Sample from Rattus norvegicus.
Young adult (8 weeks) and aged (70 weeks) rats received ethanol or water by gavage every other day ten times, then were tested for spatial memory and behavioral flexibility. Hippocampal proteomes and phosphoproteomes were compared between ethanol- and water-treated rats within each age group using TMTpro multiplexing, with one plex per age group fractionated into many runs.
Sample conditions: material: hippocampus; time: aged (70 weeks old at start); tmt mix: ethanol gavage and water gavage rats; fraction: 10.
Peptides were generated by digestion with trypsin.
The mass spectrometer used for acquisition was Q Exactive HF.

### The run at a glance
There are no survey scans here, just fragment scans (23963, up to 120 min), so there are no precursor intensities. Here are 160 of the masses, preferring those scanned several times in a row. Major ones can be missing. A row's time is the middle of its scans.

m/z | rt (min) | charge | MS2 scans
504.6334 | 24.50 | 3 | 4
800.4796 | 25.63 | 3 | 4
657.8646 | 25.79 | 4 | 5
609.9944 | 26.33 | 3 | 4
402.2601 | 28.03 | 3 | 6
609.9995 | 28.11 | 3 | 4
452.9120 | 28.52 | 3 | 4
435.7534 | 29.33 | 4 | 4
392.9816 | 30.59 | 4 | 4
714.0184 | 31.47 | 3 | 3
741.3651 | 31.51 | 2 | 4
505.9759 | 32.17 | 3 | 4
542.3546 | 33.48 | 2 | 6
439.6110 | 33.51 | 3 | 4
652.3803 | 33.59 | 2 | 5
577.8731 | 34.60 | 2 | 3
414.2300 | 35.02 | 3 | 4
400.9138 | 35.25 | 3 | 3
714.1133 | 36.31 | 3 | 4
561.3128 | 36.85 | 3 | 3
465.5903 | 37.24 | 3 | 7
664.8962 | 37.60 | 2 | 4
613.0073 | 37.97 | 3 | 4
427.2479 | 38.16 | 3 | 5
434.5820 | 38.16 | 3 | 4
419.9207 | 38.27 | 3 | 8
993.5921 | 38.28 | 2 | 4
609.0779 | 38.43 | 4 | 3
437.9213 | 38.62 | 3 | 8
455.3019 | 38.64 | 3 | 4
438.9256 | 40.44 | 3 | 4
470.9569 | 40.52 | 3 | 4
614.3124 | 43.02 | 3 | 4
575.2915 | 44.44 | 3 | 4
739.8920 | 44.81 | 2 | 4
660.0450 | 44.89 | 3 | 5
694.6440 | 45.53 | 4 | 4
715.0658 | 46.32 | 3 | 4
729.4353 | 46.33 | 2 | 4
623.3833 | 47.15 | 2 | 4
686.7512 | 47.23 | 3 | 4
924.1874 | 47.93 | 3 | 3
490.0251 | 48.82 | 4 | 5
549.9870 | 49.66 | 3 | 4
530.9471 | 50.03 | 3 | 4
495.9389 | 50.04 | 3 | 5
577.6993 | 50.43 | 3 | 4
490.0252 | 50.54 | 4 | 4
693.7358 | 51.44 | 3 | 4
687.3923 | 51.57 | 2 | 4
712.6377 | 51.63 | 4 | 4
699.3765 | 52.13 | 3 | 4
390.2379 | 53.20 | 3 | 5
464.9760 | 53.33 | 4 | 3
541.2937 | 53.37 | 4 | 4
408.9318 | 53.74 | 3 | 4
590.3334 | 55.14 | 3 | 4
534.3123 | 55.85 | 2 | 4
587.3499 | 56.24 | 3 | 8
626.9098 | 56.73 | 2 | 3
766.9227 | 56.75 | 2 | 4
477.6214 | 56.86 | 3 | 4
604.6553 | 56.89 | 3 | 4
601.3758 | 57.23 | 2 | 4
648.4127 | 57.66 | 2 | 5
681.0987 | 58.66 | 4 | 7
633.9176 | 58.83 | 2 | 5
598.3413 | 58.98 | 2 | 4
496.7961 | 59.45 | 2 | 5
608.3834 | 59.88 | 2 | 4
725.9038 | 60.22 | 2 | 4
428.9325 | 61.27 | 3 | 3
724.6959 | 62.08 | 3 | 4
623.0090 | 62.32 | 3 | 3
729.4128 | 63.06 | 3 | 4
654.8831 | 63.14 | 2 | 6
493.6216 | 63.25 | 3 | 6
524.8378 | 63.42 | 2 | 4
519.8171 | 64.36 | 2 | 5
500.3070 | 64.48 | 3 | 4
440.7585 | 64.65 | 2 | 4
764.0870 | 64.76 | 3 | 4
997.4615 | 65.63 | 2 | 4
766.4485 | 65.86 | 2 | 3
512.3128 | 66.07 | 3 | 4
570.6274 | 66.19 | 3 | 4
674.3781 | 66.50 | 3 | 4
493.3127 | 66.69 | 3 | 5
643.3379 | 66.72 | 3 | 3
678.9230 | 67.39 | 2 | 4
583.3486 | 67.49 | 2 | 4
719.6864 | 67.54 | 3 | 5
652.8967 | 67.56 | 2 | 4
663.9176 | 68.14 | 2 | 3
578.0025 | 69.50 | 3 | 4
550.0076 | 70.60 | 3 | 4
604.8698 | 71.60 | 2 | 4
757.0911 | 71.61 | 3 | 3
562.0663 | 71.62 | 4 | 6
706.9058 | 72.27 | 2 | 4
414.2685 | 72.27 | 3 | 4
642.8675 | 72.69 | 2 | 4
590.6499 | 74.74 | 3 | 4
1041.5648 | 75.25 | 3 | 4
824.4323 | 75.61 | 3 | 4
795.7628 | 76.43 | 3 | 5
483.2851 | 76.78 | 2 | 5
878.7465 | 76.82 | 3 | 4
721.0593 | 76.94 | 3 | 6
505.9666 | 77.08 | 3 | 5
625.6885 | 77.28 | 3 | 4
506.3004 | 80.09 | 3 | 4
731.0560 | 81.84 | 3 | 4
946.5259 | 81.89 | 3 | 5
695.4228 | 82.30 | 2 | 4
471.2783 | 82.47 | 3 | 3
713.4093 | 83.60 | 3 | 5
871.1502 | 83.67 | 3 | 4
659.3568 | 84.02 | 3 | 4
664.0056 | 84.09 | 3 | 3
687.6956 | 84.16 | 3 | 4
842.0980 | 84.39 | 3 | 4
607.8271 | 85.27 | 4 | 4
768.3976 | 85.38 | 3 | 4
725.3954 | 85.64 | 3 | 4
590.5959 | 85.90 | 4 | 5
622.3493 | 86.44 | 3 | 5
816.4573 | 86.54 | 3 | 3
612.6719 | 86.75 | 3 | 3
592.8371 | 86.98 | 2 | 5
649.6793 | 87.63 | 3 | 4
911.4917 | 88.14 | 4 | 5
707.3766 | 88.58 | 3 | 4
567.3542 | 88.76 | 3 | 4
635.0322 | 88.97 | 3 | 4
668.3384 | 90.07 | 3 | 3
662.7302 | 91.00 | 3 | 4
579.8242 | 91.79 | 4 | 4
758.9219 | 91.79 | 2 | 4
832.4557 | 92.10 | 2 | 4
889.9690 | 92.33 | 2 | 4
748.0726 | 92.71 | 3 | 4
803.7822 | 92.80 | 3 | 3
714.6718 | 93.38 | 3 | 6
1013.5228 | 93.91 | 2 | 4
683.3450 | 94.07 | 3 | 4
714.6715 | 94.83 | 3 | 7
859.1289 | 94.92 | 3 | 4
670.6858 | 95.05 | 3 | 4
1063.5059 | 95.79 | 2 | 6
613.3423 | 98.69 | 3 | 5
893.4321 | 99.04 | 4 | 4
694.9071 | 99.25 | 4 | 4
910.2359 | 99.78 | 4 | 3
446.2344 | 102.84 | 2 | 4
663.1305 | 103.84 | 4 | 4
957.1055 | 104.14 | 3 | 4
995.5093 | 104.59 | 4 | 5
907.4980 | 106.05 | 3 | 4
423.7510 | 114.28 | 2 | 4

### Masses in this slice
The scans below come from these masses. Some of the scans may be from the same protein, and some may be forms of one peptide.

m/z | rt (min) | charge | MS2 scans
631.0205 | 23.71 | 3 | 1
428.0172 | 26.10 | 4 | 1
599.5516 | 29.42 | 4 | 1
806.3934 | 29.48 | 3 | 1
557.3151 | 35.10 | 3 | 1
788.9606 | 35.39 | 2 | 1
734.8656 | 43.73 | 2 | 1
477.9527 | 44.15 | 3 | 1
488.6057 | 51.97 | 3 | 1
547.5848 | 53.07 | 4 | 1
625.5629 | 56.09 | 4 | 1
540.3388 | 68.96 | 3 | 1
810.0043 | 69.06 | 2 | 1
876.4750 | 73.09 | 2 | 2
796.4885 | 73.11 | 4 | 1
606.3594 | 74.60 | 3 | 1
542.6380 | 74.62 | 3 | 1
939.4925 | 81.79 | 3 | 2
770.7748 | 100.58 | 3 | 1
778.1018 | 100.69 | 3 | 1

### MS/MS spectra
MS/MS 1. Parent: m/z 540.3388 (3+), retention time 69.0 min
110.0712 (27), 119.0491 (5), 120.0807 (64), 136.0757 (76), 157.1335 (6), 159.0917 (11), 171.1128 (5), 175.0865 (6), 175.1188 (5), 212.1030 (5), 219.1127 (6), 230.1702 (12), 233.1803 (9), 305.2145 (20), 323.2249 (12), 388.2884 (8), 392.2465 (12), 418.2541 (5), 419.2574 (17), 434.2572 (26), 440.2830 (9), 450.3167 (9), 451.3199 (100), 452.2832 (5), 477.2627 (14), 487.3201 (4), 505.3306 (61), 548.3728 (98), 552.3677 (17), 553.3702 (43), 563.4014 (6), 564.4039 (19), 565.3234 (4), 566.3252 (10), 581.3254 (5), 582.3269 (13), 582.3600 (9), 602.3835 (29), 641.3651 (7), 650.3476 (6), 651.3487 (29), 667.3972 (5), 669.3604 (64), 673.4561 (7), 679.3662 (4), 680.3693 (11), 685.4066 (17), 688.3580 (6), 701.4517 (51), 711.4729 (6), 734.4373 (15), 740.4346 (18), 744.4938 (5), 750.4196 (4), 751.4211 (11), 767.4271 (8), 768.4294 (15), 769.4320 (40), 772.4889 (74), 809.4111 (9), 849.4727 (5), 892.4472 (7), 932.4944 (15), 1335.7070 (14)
Fragment annotation: 451.3199: y_1, 548.3728: y_2, 772.4889: b_5, 505.3306: b_2, 701.4517: b_4, 602.3835: b_3, 305.2145: whole tag, 734.4373: y_4, 392.2465: b_1, 673.4561: a_4, 744.4938: a_5, 487.3201: b_2-H2O
First choice: (+304.21)-SLPVAIGEPK(+304.21)
Chance of being right: 99%
Other contenders: n/a

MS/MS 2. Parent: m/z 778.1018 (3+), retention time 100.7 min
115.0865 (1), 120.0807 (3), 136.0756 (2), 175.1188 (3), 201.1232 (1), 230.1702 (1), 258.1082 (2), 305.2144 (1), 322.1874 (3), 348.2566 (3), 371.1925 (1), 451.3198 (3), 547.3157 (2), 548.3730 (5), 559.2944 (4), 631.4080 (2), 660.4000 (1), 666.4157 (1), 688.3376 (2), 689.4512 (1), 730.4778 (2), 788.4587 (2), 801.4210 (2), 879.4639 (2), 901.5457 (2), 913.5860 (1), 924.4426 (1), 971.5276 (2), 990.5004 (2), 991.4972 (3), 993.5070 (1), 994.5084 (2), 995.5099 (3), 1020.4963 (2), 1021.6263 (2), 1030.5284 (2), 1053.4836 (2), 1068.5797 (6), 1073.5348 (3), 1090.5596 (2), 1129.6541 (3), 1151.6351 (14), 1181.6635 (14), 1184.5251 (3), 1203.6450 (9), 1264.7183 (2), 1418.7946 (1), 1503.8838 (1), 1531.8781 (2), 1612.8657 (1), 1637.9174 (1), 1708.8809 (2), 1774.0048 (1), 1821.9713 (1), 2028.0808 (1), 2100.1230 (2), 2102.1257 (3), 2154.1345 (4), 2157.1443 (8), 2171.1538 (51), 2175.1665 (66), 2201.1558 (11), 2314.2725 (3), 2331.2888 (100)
Fragment annotation: 1181.6635: y_12, 1151.6351: b_8, 1068.5797: y_11, 559.2944: y_6, 175.1188: y_1, 788.4587: b_5, 547.3157: b_3, 1264.7183: b_9, 801.4210: y_8, 901.5457: b_6, 1531.8781: b_12, 688.3376: y_7, 971.5276: y_10, 1503.8838: a_12, 1774.0048: b_14, 660.4000: b_4, 1418.7946: b_11, 305.2144: whole tag
First choice: (+304.21)-GANIQLLDLPGIIEGAAQGR with a sodium ion in place of a proton (+21.982 Da) (unlocalised)
Chance of being right: 90%
Other contenders: n/a

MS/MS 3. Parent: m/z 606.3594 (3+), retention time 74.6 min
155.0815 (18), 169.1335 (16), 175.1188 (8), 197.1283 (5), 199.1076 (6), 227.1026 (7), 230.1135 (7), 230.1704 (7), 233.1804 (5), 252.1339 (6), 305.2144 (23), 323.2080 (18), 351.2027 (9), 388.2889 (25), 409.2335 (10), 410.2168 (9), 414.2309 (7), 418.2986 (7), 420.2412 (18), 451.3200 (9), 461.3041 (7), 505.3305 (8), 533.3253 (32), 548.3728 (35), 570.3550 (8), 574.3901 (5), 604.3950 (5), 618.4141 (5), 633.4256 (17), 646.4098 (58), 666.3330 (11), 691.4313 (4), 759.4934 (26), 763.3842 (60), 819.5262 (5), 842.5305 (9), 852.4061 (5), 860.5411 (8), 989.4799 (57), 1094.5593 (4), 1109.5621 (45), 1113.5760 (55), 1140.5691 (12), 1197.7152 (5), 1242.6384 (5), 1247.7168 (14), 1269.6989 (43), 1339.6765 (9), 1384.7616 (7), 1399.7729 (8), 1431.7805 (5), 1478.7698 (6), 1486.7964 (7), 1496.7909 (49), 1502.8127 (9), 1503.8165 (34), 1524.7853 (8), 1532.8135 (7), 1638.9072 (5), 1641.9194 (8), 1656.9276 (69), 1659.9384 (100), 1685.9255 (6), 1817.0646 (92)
Fragment annotation: 1817.0646: prec, 1269.6989: b_9, 548.3728: y_2, 305.2144: whole tag, 451.3200: y_1, 505.3305: b_2, 1399.7729: y_10, 418.2986: b_1, 604.3950: b_3, 691.4313: b_4
First choice: (+304.21)-LSVSVTQLDPK(+304.21) with a sodium ion in place of a proton (+21.982 Da) (unlocalised)
Chance of being right: 40%
Other contenders: n/a

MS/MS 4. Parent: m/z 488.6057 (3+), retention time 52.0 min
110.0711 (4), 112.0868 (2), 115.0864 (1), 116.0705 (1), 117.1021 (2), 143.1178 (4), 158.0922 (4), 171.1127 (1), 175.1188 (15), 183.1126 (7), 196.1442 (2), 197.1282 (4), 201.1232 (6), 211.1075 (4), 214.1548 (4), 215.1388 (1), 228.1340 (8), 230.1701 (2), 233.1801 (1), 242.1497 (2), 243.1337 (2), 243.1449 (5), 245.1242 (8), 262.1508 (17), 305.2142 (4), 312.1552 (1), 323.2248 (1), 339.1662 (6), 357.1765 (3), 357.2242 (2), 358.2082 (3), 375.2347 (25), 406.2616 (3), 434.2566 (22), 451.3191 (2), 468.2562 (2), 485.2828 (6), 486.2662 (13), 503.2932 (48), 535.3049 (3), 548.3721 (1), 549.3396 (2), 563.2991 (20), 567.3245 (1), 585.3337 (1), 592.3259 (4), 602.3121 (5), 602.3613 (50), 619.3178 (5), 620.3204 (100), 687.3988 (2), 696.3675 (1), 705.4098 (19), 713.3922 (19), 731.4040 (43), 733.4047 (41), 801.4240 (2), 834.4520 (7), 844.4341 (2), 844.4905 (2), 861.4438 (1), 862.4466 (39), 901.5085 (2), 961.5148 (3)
Fragment annotation: 620.3204: b_3, 602.3613: y_5, 503.2932: y_4, 731.4040: y_6, 733.4047: b_4, 862.4466: b_5, 375.2347: y_3, 434.2566: b_1, 563.2991: b_2, 713.3922: y_6-H2O, 705.4098: a_4, 262.1508: y_2, 175.1188: y_1, 486.2662: y_4-NH3, 228.1340: int(VQ), 245.1242: y_2-NH3, 183.1126: int(IS-H2O), 834.4520: a_5, 485.2828: y_4-H2O, 339.1662: int(EVQ-H2O), 201.1232: int(IS), 602.3121: b_3-H2O, 243.1449: y_4-H2O^2, 158.0922: y_1-NH3, 214.1548: int(QI-CO), 143.1178: int(GL-CO), 305.2142: whole tag, 592.3259: a_3, 535.3049: a_2, 358.2082: y_3-NH3, 406.2616: a_1, 357.1765: int(EVQ), 961.5148: b_6, 243.1337: int(LE), 844.4905: y_7, 357.2242: y_3-H2O, 242.1497: int(QI), 112.0868: immonium R-NH3, 901.5085: y_8, 844.4341: b_5-H2O, 585.3337: y_5-NH3, 215.1388: int(LE-CO), 171.1127: int(GL)
First choice: (+304.21)-EEGLEVQISR
Chance of being right: 99%
Other contenders: n/a

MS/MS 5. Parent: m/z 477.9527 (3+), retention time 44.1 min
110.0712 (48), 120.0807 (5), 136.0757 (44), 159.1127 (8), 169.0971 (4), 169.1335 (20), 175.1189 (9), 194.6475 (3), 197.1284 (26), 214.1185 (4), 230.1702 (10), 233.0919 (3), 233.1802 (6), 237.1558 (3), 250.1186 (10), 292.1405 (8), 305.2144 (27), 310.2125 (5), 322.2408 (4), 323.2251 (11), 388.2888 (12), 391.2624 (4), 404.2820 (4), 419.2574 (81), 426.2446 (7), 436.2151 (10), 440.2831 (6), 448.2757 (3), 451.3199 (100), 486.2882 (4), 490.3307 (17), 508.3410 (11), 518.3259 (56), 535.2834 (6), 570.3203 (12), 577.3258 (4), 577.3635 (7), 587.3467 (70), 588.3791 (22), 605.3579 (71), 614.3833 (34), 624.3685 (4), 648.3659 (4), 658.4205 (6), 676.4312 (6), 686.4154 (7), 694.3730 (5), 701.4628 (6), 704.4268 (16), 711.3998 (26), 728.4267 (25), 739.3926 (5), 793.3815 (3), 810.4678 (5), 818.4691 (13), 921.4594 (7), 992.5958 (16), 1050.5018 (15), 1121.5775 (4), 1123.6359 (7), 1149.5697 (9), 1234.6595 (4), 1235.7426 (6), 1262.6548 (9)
Fragment annotation: 451.3199: y_1, 419.2574: b_1, 605.3579: b_3, 587.3467: b_3-H2O, 518.3259: b_2, 136.0757: immonium Y, 614.3833: y_2, 305.2144: whole tag, 711.3998: y_3-NH3, 728.4267: y_3, 490.3307: a_2, 704.4268: b_4, 818.4691: b_5, 686.4154: b_4-H2O, 577.3635: a_3, 676.4312: a_4, 810.4678: y_4-NH3, 214.1185: int(VN), 391.2624: a_1
First choice: (+304.21)-NVSVNYK(+304.21)
Chance of being right: 99%
Other contenders: n/a

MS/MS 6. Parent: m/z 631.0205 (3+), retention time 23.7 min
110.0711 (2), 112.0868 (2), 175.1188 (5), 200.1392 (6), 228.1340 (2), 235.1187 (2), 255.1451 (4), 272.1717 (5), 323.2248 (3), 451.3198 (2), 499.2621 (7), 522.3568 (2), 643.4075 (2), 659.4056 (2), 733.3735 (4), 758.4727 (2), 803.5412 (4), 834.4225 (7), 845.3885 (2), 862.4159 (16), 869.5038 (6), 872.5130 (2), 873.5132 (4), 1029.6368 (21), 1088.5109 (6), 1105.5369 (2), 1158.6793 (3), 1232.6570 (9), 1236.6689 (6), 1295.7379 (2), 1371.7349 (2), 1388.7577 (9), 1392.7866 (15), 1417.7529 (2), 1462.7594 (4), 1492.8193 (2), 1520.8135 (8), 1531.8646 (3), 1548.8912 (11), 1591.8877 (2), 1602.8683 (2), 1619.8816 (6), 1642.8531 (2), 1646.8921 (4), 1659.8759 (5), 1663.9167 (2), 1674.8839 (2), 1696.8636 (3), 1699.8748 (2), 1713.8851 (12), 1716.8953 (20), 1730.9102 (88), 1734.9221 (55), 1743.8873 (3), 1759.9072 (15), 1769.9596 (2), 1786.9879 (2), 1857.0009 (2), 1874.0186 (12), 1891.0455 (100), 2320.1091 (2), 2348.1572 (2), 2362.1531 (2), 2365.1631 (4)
Fragment annotation: 1891.0455: prec, 1029.6368: y_6, 862.4159: b_7, 1392.7866: y_9, 1548.8912: y_10, 1520.8135: b_10, 499.2621: b_4, 834.4225: a_7, 1619.8816: b_11, 1088.5109: b_9, 200.1392: a_2, 272.1717: y_2, 175.1188: y_1, 1646.8921: y_11-NH3, 733.3735: b_6, 255.1451: y_2-NH3, 803.5412: y_4, 1531.8646: y_10-NH3, 1158.6793: y_7, 1591.8877: a_11, 110.0711: immonium H, 845.3885: b_7-NH3, 659.4056: int(PEK(+304.21)), 228.1340: b_2, 1663.9167: y_11, 112.0868: immonium R-NH3, 758.4727: int(PEK(+304.21)V), 1295.7379: y_8, 1492.8193: a_10, 1602.8683: b_11-NH3
First choice: NLDRPHEPEK(+304.21)VPR
Chance of being right: 99%
Other contenders: n/a

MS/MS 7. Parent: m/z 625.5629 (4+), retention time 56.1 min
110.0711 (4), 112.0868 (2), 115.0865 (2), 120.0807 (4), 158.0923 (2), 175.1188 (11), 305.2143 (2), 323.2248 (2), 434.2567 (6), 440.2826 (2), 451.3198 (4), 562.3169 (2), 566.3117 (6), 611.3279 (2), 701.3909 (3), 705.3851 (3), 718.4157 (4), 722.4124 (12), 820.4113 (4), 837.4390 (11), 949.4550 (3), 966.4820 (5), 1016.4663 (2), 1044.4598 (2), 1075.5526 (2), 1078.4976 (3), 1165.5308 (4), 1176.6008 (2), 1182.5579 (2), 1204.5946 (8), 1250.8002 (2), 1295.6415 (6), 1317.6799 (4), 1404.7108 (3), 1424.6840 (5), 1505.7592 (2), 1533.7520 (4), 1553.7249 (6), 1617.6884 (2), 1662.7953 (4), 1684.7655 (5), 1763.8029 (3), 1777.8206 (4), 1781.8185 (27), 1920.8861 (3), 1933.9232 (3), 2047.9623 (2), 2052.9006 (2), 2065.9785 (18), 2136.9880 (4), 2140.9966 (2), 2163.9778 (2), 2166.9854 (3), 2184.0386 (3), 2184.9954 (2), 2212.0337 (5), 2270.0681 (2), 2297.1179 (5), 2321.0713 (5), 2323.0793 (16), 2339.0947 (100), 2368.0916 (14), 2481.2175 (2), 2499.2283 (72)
Fragment annotation: 2499.2283: prec, 1781.8185: y_14, 2065.9785: y_16, 722.4124: y_5, 175.1188: y_1, 837.4390: y_6, 1204.5946: b_7, 434.2567: b_1, 1553.7249: y_12, 1295.6415: y_10, 566.3117: y_4, 1424.6840: y_11, 966.4820: y_7, 1684.7655: y_13, 2212.0337: b_15, 1533.7520: b_10, 1662.7953: b_11, 1777.8206: b_12, 1165.5308: y_9-NH3, 718.4157: b_3, 120.0807: immonium F, 820.4113: y_6-NH3, 1317.6799: b_8, 2184.0386: a_15, 1404.7108: b_9, 949.4550: y_7-NH3, 1933.9232: b_13, 701.3909: b_3-NH3, 1763.8029: y_14-H2O, 705.3851: y_5-NH3, 1078.4976: y_8-NH3, 1920.8861: y_15-NH3, 2047.9623: y_16-H2O, 112.0868: immonium R-NH3, 305.2143: whole tag, 1075.5526: b_6, 1176.6008: a_7, 562.3169: b_2, 1182.5579: y_9, 158.0923: y_1-NH3, 1505.7592: a_10
First choice: (+304.21)-EQRPMEELSEEDRFMLR
Chance of being right: 99%
Other contenders: n/a

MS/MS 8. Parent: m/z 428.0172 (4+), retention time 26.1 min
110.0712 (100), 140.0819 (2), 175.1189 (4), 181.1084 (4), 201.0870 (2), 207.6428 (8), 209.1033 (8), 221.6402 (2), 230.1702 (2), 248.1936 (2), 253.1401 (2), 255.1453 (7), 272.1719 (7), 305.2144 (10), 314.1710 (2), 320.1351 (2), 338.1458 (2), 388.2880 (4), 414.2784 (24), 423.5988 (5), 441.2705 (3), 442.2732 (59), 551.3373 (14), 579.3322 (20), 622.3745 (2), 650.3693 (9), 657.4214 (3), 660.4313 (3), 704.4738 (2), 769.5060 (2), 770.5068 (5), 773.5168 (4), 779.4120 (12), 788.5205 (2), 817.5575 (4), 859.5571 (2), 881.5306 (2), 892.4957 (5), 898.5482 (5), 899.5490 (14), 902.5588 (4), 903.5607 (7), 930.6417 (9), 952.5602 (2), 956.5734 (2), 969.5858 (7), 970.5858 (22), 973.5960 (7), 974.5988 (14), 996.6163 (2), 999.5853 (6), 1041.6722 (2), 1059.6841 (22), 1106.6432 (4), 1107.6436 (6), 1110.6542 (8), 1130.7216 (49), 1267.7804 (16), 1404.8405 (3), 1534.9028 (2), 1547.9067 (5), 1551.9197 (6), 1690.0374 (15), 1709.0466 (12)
Fragment annotation: 110.0712: immonium H, 442.2732: b_1, 1130.7216: y_7, 414.2784: a_1, 1059.6841: y_6, 579.3322: b_2, 1267.7804: y_8, 551.3373: a_2, 1709.0466: prec, 779.4120: b_4, 305.2144: whole tag, 930.6417: y_5, 650.3693: b_3, 209.1033: int(HA), 272.1719: y_2, 255.1453: y_2-NH3, 892.4957: b_5, 817.5575: y_4, 181.1084: int(HA-CO), 175.1189: y_1, 622.3745: a_3, 201.0870: int(AE), 320.1351: int(HAE-H2O), 221.6402: b_1^2, 704.4738: y_3, 314.1710: int(AEL), 788.5205: int(ELLK(+304.21)), 1041.6722: y_6-H2O, 338.1458: int(HAE)
First choice: (+304.21)-HHAELLK(+304.21)PR
Chance of being right: 99%
Other contenders: n/a

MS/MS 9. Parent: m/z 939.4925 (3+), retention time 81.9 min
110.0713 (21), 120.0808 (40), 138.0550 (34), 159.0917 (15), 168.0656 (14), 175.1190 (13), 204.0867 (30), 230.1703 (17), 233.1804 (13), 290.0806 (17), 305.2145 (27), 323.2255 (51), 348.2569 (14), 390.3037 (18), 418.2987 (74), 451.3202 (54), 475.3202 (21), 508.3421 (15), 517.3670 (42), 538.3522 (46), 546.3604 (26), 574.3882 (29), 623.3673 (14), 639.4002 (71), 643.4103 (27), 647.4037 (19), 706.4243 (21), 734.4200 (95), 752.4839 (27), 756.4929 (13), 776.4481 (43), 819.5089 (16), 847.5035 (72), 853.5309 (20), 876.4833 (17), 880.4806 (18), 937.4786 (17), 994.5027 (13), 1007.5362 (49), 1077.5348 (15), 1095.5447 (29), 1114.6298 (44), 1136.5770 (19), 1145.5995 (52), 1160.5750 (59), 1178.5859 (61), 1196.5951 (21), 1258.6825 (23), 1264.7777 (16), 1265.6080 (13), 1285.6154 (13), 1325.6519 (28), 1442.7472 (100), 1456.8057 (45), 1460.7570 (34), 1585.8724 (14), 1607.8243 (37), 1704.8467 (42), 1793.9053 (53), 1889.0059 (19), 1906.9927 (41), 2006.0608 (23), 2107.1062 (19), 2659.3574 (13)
Fragment annotation: 639.4002: y_3, 451.3202: y_1, 538.3522: y_2, 1456.8057: y_11-H2O, 1114.6298: y_8, 776.4481: b_5, 120.0808: immonium F, 752.4839: y_4, 305.2145: whole tag, 546.3604: b_3, 475.3202: b_2, 853.5309: y_5, 647.4037: b_4, 348.2569: a_1
First choice: (+304.21)-AVATEC(+57.02)GTTFFNVSSSTLTSK(+304.21)
Chance of being right: 99%
Other contenders: n/a

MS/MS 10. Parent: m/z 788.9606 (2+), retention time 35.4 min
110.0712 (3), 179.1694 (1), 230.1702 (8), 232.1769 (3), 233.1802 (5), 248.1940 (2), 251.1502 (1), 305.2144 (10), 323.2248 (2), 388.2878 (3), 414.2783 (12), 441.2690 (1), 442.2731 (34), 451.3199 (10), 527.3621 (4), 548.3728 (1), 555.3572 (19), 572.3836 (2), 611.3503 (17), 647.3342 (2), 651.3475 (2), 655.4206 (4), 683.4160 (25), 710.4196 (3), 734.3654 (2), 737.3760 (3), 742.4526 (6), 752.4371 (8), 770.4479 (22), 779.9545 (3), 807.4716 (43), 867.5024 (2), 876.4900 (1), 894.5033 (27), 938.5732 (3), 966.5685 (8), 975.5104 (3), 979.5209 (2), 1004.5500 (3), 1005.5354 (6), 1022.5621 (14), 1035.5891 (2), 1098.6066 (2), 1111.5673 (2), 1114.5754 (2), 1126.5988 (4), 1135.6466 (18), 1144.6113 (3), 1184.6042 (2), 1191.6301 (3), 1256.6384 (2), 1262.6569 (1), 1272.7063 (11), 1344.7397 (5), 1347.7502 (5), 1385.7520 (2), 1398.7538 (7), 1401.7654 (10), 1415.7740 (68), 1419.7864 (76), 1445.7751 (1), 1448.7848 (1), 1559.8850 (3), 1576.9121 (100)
Fragment annotation: 1576.9121: prec, 807.4716: y_4, 442.2731: b_1, 894.5033: y_5, 683.4160: b_3, 770.4479: b_4, 555.3572: b_2, 1135.6466: y_7, 611.3503: y_2, 1022.5621: y_6, 414.2783: a_1, 451.3199: y_1, 305.2144: whole tag, 966.5685: b_6, 752.4371: b_4-H2O, 1005.5354: y_6-NH3, 742.4526: a_4, 527.3621: a_2, 1126.5988: b_7, 655.4206: a_3, 938.5732: a_6, 779.9545: prec-H2O^2, 1004.5500: y_6-H2O, 110.0712: immonium H, 710.4196: y_3, 1098.6066: a_7, 867.5024: b_5, 876.4900: y_5-H2O
First choice: (+304.21)-HLQSPVC(+57.02)K(+304.21)
Chance of being right: 99%
Other contenders: n/a

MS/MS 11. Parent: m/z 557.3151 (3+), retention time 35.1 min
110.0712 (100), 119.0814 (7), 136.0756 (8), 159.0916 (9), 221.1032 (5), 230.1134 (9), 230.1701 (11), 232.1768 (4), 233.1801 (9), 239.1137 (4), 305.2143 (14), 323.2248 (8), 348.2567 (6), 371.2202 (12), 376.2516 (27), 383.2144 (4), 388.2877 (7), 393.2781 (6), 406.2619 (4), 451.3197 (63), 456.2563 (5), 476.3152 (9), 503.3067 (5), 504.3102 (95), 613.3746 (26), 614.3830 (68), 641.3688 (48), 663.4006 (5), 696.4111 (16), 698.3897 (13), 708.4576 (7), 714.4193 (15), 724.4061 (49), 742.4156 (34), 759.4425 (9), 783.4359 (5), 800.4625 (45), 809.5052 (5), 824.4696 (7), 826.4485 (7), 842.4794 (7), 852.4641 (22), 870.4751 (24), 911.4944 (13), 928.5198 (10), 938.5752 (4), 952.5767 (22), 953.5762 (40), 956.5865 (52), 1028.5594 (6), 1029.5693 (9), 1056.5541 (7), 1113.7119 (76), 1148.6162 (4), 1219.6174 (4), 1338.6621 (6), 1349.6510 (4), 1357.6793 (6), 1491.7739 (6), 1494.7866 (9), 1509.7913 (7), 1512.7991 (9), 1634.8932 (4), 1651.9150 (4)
Fragment annotation: 110.0712: immonium H, 504.3102: b_2, 614.3830: y_2, 451.3197: y_1, 724.4061: b_4-H2O, 641.3688: b_3, 800.4625: y_3, 742.4156: b_4, 376.2516: b_1, 613.3746: a_3, 870.4751: b_5, 852.4641: b_5-H2O, 714.4193: a_4, 305.2143: whole tag, 911.4944: y_4-NH3, 928.5198: y_4, 159.0916: immonium W, 476.3152: a_2, 230.1134: int(TQ), 1029.5693: y_5, 136.0756: immonium Y, 842.4794: a_5, 1056.5541: b_6, 1028.5594: a_6, 348.2567: a_1, 221.1032: int(HT-H2O), 783.4359: y_3-NH3, 1148.6162: y_6-H2O, 239.1137: int(HT), 1219.6174: b_7
First choice: (+304.21)-AQHTQWYK(+304.21)
Chance of being right: 99%
Other contenders: n/a

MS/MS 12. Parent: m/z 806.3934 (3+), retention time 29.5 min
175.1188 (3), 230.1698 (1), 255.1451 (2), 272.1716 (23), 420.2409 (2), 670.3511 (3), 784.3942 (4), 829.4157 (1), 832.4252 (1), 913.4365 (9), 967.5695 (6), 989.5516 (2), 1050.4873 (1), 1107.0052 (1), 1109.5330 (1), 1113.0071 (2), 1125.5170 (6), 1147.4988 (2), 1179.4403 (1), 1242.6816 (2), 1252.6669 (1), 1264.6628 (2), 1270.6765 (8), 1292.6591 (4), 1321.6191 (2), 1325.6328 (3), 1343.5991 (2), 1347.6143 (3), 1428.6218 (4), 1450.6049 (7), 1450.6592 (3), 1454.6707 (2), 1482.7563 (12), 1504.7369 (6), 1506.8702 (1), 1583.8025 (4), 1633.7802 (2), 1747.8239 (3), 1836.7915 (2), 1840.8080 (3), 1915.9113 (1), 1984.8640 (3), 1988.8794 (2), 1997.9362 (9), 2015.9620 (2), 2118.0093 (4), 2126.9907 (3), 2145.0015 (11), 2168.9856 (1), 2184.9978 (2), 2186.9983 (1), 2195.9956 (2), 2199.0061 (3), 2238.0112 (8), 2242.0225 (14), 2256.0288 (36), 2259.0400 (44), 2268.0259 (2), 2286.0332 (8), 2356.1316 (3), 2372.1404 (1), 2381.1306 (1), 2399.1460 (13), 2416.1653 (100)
Fragment annotation: 272.1716: y_2, 913.4365: y_8, 1997.9362: y_15, 1125.5170: y_10, 1504.7369: b_8, 1428.6218: y_13, 1292.6591: b_6, 784.3942: y_7, 670.3511: y_6, 175.1188: y_1, 1747.8239: b_10, 1264.6628: a_6, 420.2409: b_1, 989.5516: b_3, 1633.7802: b_9, 255.1451: y_2-NH3, 1915.9113: b_12
First choice: (+304.21)-DK(+304.21)DSSEPDENPATEPR with a sodium ion in place of a proton (+21.982 Da) (unlocalised)
Chance of being right: 90%
Other contenders: n/a

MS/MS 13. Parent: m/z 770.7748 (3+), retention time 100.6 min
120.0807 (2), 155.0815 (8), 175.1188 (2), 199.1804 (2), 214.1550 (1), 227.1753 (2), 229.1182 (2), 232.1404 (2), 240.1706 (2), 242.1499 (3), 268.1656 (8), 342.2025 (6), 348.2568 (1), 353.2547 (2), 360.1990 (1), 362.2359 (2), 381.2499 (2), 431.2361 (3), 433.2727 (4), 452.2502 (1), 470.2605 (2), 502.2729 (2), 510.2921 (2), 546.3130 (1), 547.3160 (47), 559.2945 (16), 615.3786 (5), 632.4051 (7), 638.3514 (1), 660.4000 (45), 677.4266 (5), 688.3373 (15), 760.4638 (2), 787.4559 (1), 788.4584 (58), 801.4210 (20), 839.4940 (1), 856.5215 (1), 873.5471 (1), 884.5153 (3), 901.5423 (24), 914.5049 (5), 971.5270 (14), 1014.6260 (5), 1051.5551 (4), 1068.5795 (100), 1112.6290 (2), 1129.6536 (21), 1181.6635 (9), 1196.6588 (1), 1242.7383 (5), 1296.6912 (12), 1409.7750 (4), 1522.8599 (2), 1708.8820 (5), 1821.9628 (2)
Relative to scan 2, this peptide measures about 21.98 Da lighter. Recurring here: scan 2's b_6, y_1, y_6, y_7, y_8, y_10, y_11 and y_12. Shifted by that mass: that scan's b_8 to 1129.6536, b_9 to 1242.7383.
Fragment annotation: 1068.5795: y_11, 788.4584: b_5, 547.3160: b_3, 660.4000: b_4, 901.5423: b_6, 1129.6536: b_8, 801.4210: y_8, 559.2945: y_6, 688.3373: y_7, 971.5270: y_10, 1296.6912: y_13, 1181.6635: y_12, 155.0815: int(PG), 268.1656: int(LPG), 632.4051: a_4, 342.2025: int(LLD), 1242.7383: b_9, 1014.6260: b_7, 914.5049: y_9, 1409.7750: y_14, 433.2727: b_2, 1051.5551: y_11-NH3, 242.1499: int(IQ), 431.2361: y_4, 884.5153: b_6-NH3, 760.4638: a_5, 199.1804: int(LL-CO), 381.2499: int(LPGI), 227.1753: int(LL), 470.2605: int(QLLD), 1522.8599: y_15, 510.2921: int(PGIIE), 502.2729: y_5, 232.1404: y_2, 175.1188: y_1, 1112.6290: b_8-NH3, 229.1182: int(LD), 362.2359: b_1, 360.1990: y_3, 873.5471: a_6, 214.1550: int(IQ-CO)
First choice: (+304.21)-GANIQLLDLPGIIEGAAQGR
Chance of being right: 99%
Other contenders: n/a

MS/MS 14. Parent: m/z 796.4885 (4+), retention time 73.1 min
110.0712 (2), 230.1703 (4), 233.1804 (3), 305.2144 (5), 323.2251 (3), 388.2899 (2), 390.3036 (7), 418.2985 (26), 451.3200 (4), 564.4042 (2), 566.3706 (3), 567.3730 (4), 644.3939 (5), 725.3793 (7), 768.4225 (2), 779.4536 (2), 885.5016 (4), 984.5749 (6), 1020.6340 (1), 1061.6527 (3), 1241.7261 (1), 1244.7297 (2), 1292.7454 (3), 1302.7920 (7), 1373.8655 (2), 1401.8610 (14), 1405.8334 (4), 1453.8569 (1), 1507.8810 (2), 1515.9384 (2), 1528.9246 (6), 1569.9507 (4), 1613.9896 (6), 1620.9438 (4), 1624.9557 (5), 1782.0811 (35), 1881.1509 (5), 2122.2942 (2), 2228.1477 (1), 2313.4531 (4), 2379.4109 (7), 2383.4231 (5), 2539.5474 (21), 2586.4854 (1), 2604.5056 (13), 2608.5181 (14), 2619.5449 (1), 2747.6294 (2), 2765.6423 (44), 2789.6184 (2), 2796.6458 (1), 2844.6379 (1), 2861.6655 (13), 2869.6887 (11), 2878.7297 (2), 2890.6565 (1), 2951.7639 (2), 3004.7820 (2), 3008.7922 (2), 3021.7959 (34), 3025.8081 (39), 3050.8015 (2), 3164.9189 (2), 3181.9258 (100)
Fragment annotation: 2765.6423: y_20, 1782.0811: y_14, 418.2985: b_1, 2539.5474: y_18, 1401.8610: b_7, 1302.7920: b_6, 390.3036: a_1, 984.5749: int(PEPEK(+304.21)V), 1613.9896: y_12, 305.2144: whole tag, 1881.1509: y_15, 644.3939: b_3, 451.3200: y_1, 2313.4531: y_16, 885.5016: int(PEPEK(+304.21)), 1569.9507: b_9, 1061.6527: y_7, 1373.8655: a_7, 564.4042: y_2, 2122.2942: b_14, 2747.6294: y_20-H2O, 2619.5449: b_19
First choice: (+304.21)-IPEPEK(+304.21)VPAPTVVRPSALELK(+304.21)
Chance of being right: 90%
Other contenders: n/a

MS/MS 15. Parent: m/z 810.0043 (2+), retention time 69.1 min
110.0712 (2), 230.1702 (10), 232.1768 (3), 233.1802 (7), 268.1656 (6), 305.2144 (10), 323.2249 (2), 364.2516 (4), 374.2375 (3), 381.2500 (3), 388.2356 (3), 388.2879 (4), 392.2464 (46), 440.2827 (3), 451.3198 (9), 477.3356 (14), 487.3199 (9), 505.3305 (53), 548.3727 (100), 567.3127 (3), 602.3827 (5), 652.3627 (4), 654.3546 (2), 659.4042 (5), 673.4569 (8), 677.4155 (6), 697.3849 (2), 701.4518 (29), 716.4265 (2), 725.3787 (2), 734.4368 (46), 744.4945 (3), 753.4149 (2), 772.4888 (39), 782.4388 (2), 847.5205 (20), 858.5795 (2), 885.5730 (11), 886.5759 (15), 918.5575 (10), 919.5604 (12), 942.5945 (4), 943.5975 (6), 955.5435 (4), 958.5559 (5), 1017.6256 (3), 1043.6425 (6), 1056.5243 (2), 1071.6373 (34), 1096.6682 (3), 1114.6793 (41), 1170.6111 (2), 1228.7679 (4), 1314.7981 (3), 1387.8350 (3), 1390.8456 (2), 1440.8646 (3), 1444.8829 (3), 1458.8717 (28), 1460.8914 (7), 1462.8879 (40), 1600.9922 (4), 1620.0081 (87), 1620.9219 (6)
Same neutral mass as scan 1, at another charge and at about the same time. Shared peaks include scan 1's b_1, b_2, b_3, b_4, b_5, y_1, y_2 and y_4.
Fragment annotation: 548.3727: y_2, 505.3305: b_2, 392.2464: b_1, 734.4368: y_4, 1114.6793: y_8, 772.4888: b_5, 1071.6373: b_8, 701.4518: b_4, 847.5205: y_5, 477.3356: a_2, 919.5604: y_6 iso1, 885.5730: b_6, 918.5575: y_6, 305.2144: whole tag, 487.3199: b_2-H2O, 451.3198: y_1, 673.4569: a_4, 677.4155: y_3, 268.1656: int(PVA), 1043.6425: a_8, 602.3827: b_3, 659.4042: y_3-H2O, 364.2516: a_1, 942.5945: b_7, 567.3127: int(PVAIGE), 744.4945: a_5, 1017.6256: y_7, 381.2500: int(LPVA), 1096.6682: y_8-H2O, 716.4265: y_4-H2O
First choice: (+304.21)-SLPVAIGEPK(+304.21)
Chance of being right: 99%
Other contenders: n/a

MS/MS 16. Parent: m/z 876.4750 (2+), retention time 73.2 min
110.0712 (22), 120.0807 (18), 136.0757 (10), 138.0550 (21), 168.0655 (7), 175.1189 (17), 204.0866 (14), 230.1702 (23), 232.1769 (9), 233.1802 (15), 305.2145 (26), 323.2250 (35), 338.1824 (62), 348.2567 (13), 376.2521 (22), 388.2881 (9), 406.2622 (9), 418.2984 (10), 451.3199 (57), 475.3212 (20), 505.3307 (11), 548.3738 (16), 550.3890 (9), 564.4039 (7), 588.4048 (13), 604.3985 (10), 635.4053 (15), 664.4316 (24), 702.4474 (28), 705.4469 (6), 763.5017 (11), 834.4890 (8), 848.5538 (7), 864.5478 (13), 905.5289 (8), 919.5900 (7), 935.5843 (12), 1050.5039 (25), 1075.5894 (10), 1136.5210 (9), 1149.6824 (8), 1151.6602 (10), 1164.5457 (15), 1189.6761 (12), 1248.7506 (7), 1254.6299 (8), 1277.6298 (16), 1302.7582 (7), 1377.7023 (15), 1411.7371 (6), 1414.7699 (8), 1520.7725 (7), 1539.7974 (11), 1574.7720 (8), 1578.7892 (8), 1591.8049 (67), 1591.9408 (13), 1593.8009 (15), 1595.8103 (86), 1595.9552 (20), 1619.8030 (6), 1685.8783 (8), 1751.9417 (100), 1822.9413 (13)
Fragment annotation: 1751.9417: prec, 338.1824: y_2, 702.4474: b_4, 305.2145: whole tag, 1050.5039: y_8, 376.2521: b_1, 475.3212: b_2, 175.1189: y_1, 1277.6298: y_10, 1164.5457: y_9, 588.4048: b_3, 348.2567: a_1, 136.0757: immonium Y, 1414.7699: b_10
First choice: (+304.21)-AVLNPLC(+57.02)QVDYR
Chance of being right: 99%
Other contenders: n/a

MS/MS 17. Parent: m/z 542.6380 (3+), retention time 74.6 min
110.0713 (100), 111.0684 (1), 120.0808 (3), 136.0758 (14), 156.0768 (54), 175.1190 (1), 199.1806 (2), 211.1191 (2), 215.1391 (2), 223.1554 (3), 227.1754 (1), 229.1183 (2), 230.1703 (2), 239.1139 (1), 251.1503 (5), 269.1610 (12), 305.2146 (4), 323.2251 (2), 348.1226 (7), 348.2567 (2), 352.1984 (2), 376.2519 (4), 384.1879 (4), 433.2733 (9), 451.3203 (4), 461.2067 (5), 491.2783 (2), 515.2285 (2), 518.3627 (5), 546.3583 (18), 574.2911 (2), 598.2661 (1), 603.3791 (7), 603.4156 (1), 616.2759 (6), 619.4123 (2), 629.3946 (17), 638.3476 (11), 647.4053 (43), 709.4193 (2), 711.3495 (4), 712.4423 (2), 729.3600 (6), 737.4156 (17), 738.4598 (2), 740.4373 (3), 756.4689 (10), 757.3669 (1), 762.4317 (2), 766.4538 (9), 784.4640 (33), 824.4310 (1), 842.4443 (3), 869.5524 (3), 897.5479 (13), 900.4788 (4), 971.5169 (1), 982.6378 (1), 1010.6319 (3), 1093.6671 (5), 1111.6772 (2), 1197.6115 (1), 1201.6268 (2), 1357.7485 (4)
Fragment annotation: none made
First choice: unidentified

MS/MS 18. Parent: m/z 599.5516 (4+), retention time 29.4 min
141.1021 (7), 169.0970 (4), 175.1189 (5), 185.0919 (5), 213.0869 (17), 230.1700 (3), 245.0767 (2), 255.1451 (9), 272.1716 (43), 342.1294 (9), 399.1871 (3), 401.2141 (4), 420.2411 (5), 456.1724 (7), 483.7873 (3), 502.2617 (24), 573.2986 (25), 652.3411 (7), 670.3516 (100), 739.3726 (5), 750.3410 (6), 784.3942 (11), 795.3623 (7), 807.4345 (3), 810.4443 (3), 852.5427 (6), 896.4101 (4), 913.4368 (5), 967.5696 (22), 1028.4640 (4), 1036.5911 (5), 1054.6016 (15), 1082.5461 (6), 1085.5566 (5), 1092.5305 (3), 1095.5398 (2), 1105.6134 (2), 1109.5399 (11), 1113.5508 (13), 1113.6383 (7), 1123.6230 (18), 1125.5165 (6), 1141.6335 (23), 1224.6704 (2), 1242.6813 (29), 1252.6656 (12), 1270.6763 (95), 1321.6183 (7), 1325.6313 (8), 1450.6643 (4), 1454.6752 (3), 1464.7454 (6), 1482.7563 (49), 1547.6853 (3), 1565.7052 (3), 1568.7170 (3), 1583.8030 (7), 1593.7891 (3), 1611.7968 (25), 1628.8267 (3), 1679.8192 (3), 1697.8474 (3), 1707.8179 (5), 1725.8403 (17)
Against scan 12, the neutral mass is about 21.98 Da lighter. The peaks in common include that scan's b_1, y_1, y_2, y_6, y_7, y_8 and y_10. Moved by the same mass: scan 12's b_3 to 967.5696, b_6 to 1270.6763, b_8 to 1482.7563, b_9 to 1611.7968, b_10 to 1725.8403.
Fragment annotation: 670.3516: y_6, 1270.6763: b_6, 1482.7563: b_8, 272.1716: y_2, 1242.6813: a_6, 573.2986: y_5, 1611.7968: b_9, 502.2617: y_4, 1141.6335: b_5, 967.5696: b_3, 1123.6230: b_5-H2O, 1725.8403: b_10, 213.0869: int(PD), 1054.6016: b_4, 1252.6656: b_6-H2O, 784.3942: y_7, 255.1451: y_2-NH3, 342.1294: int(EPD), 1113.6383: a_5, 652.3411: y_6-H2O, 1583.8030: a_9, 141.1021: int(PA-CO), 456.1724: int(PDEN), 1125.5165: y_10, 1464.7454: b_8-H2O, 852.5427: b_2, 913.4368: y_8, 1036.5911: b_4-H2O, 1707.8179: b_10-H2O, 185.0919: int(PD-CO), 175.1189: y_1, 420.2411: b_1, 896.4101: y_8-NH3, 1028.4640: y_9, 169.0970: int(PA), 401.2141: y_3, 399.1871: int(PATE), 1593.7891: b_9-H2O, 1697.8474: a_10, 245.0767: int(DE)
First choice: (+304.21)-DK(+304.21)DSSEPDENPATEPR
Chance of being right: 99%
Other contenders: n/a

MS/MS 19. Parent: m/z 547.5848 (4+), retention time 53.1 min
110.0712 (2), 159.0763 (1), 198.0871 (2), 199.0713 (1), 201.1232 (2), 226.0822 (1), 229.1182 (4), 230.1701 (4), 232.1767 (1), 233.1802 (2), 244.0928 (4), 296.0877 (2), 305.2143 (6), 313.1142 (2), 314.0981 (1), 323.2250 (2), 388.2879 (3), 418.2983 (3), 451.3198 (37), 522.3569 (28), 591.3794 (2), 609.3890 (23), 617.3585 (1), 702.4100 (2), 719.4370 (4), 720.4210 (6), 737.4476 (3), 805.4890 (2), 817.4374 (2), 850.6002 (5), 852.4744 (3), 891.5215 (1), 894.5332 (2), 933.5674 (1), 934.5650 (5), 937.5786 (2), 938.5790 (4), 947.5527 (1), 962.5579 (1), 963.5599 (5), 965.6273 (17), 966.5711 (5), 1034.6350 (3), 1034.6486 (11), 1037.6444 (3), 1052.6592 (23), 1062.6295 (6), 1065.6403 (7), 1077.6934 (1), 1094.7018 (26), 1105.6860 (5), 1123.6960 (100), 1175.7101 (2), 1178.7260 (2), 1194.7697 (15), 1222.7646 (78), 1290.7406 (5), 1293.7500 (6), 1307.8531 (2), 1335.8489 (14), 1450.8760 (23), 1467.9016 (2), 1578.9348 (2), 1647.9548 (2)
Fragment annotation: 1123.6960: b_5, 1222.7646: b_6, 451.3198: y_1, 522.3569: y_2, 1450.8760: b_8, 609.3890: y_3, 1052.6592: b_4, 965.6273: b_3, 1194.7697: a_6, 1335.8489: b_7, 1034.6486: b_4-H2O, 305.2143: whole tag, 720.4210: y_4-NH3, 1105.6860: b_5-H2O, 850.6002: b_2, 719.4370: y_4-H2O, 229.1182: int(LD), 244.0928: int(DQ), 852.4744: y_5, 418.2983: b_1, 737.4476: y_4, 1307.8531: a_7, 591.3794: y_3-H2O, 201.1232: int(LD-CO), 1578.9348: b_9, 1647.9548: b_10-H2O, 159.0763: int(SA), 947.5527: y_6-H2O
First choice: (+304.21)-LK(+304.21)DSAVLDQSAK(+304.21)
Chance of being right: 99%
Other contenders: n/a

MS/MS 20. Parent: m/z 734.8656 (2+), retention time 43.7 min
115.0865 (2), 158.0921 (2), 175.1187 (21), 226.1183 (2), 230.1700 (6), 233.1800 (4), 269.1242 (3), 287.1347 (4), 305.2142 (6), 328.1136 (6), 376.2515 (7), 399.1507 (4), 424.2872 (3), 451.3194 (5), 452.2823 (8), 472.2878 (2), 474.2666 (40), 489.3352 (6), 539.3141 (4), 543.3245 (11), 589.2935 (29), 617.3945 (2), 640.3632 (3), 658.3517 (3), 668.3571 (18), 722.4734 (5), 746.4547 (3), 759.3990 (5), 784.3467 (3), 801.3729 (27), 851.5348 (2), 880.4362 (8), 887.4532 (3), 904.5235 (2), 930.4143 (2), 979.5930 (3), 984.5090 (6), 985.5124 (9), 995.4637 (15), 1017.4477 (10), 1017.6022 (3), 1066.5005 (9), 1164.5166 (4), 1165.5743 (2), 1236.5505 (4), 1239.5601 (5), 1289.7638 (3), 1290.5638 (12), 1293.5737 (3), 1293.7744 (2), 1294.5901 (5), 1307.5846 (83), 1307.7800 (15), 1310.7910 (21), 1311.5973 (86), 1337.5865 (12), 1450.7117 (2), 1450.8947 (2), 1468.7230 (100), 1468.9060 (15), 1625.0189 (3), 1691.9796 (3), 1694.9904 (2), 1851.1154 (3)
Fragment annotation: 1468.7230: prec, 474.2666: y_4, 589.2935: y_5, 801.3729: y_7, 175.1187: y_1, 668.3571: b_3, 995.4637: b_6, 1017.4477: y_9, 1066.5005: b_7, 880.4362: b_5, 452.2823: b_1, 305.2142: whole tag, 328.1136: int(PDD), 287.1347: y_2-NH3, 539.3141: b_2, 399.1507: int(PDDA), 424.2872: a_1, 640.3632: a_3, 784.3467: y_7-NH3, 1165.5743: b_8, 930.4143: y_8, 158.0921: y_1-NH3
First choice: (+304.21)-FSEPDDAVER
Chance of being right: 99%
Other contenders: n/a

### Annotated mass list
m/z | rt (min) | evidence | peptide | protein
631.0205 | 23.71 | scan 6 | NLDRPHEPEK(+304.21)VPR | Wasf1
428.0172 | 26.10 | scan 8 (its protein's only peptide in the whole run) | (+304.21)-HHAELLK(+304.21)PR | Prickle1 (rests on one peptide)
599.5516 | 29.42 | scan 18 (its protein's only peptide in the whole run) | (+304.21)-DK(+304.21)DSSEPDENPATEPR | Hepacam (rests on one peptide)
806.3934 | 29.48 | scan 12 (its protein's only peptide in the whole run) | (+304.21)-DK(+304.21)DSSEPDENPATEPR plus a sodium ion in place of a proton (+21.982 Da), site not determined | Hepacam (rests on one peptide)
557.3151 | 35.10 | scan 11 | (+304.21)-AQHTQWYK(+304.21) | Rab11fip5
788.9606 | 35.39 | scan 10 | (+304.21)-HLQSPVC(+57.02)K(+304.21) | Necab2
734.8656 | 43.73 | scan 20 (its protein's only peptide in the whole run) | (+304.21)-FSEPDDAVER | Lmo7 (rests on one peptide)
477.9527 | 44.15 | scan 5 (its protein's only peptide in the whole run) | (+304.21)-NVSVNYK(+304.21) | Sqor (rests on one peptide)
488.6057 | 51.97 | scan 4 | (+304.21)-EEGLEVQISR | Necab2
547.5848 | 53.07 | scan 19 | (+304.21)-LK(+304.21)DSAVLDQSAK(+304.21) | Rab11fip5
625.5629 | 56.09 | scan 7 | (+304.21)-EQRPMEELSEEDRFMLR | Fmnl1
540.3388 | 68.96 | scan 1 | (+304.21)-SLPVAIGEPK(+304.21) | Necab2
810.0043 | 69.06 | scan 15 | (+304.21)-SLPVAIGEPK(+304.21) | Necab2
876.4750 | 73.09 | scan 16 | (+304.21)-AVLNPLC(+57.02)QVDYR | Sec23a
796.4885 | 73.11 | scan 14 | (+304.21)-IPEPEK(+304.21)VPAPTVVRPSALELK(+304.21) | Fmnl1
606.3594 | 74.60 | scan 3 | (+304.21)-LSVSVTQLDPK(+304.21) with a sodium ion in place of a proton (+21.982 Da); the site is not settled (only a guess) | Wasf1, if the peptide is right
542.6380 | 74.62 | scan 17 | unlabelled | -
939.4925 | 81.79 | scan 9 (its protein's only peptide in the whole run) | (+304.21)-AVATEC(+57.02)GTTFFNVSSSTLTSK(+304.21) | Katnal1 (rests on one peptide)
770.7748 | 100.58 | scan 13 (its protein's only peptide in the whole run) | (+304.21)-GANIQLLDLPGIIEGAAQGR | Drg2 (rests on one peptide)
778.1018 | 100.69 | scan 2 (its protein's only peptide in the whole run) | (+304.21)-GANIQLLDLPGIIEGAAQGR + a sodium ion in place of a proton (+21.982 Da) (site open) | Drg2 (rests on one peptide)

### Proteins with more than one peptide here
- Scans 1, 4, 10 and 15: 3 peptides of N-terminal EF-hand calcium-binding protein 2 (Necab2, F1LQY6). These scans cover residues 238-257 and 351-358 of its 389 residues.
- Scans 7 and 14: 2 peptides of Formin-like 1 (Fmnl1, A0A8I5ZYX6). These scans cover residues 464-484 and 773-789 of its 1097 residues.
- Scans 11 and 19: 2 peptides of Rab11 family-interacting protein 5 (Rab11fip5, A0A0G2K1W1). These scans cover residues 140-147 and 1249-1260 of its 1317 residues.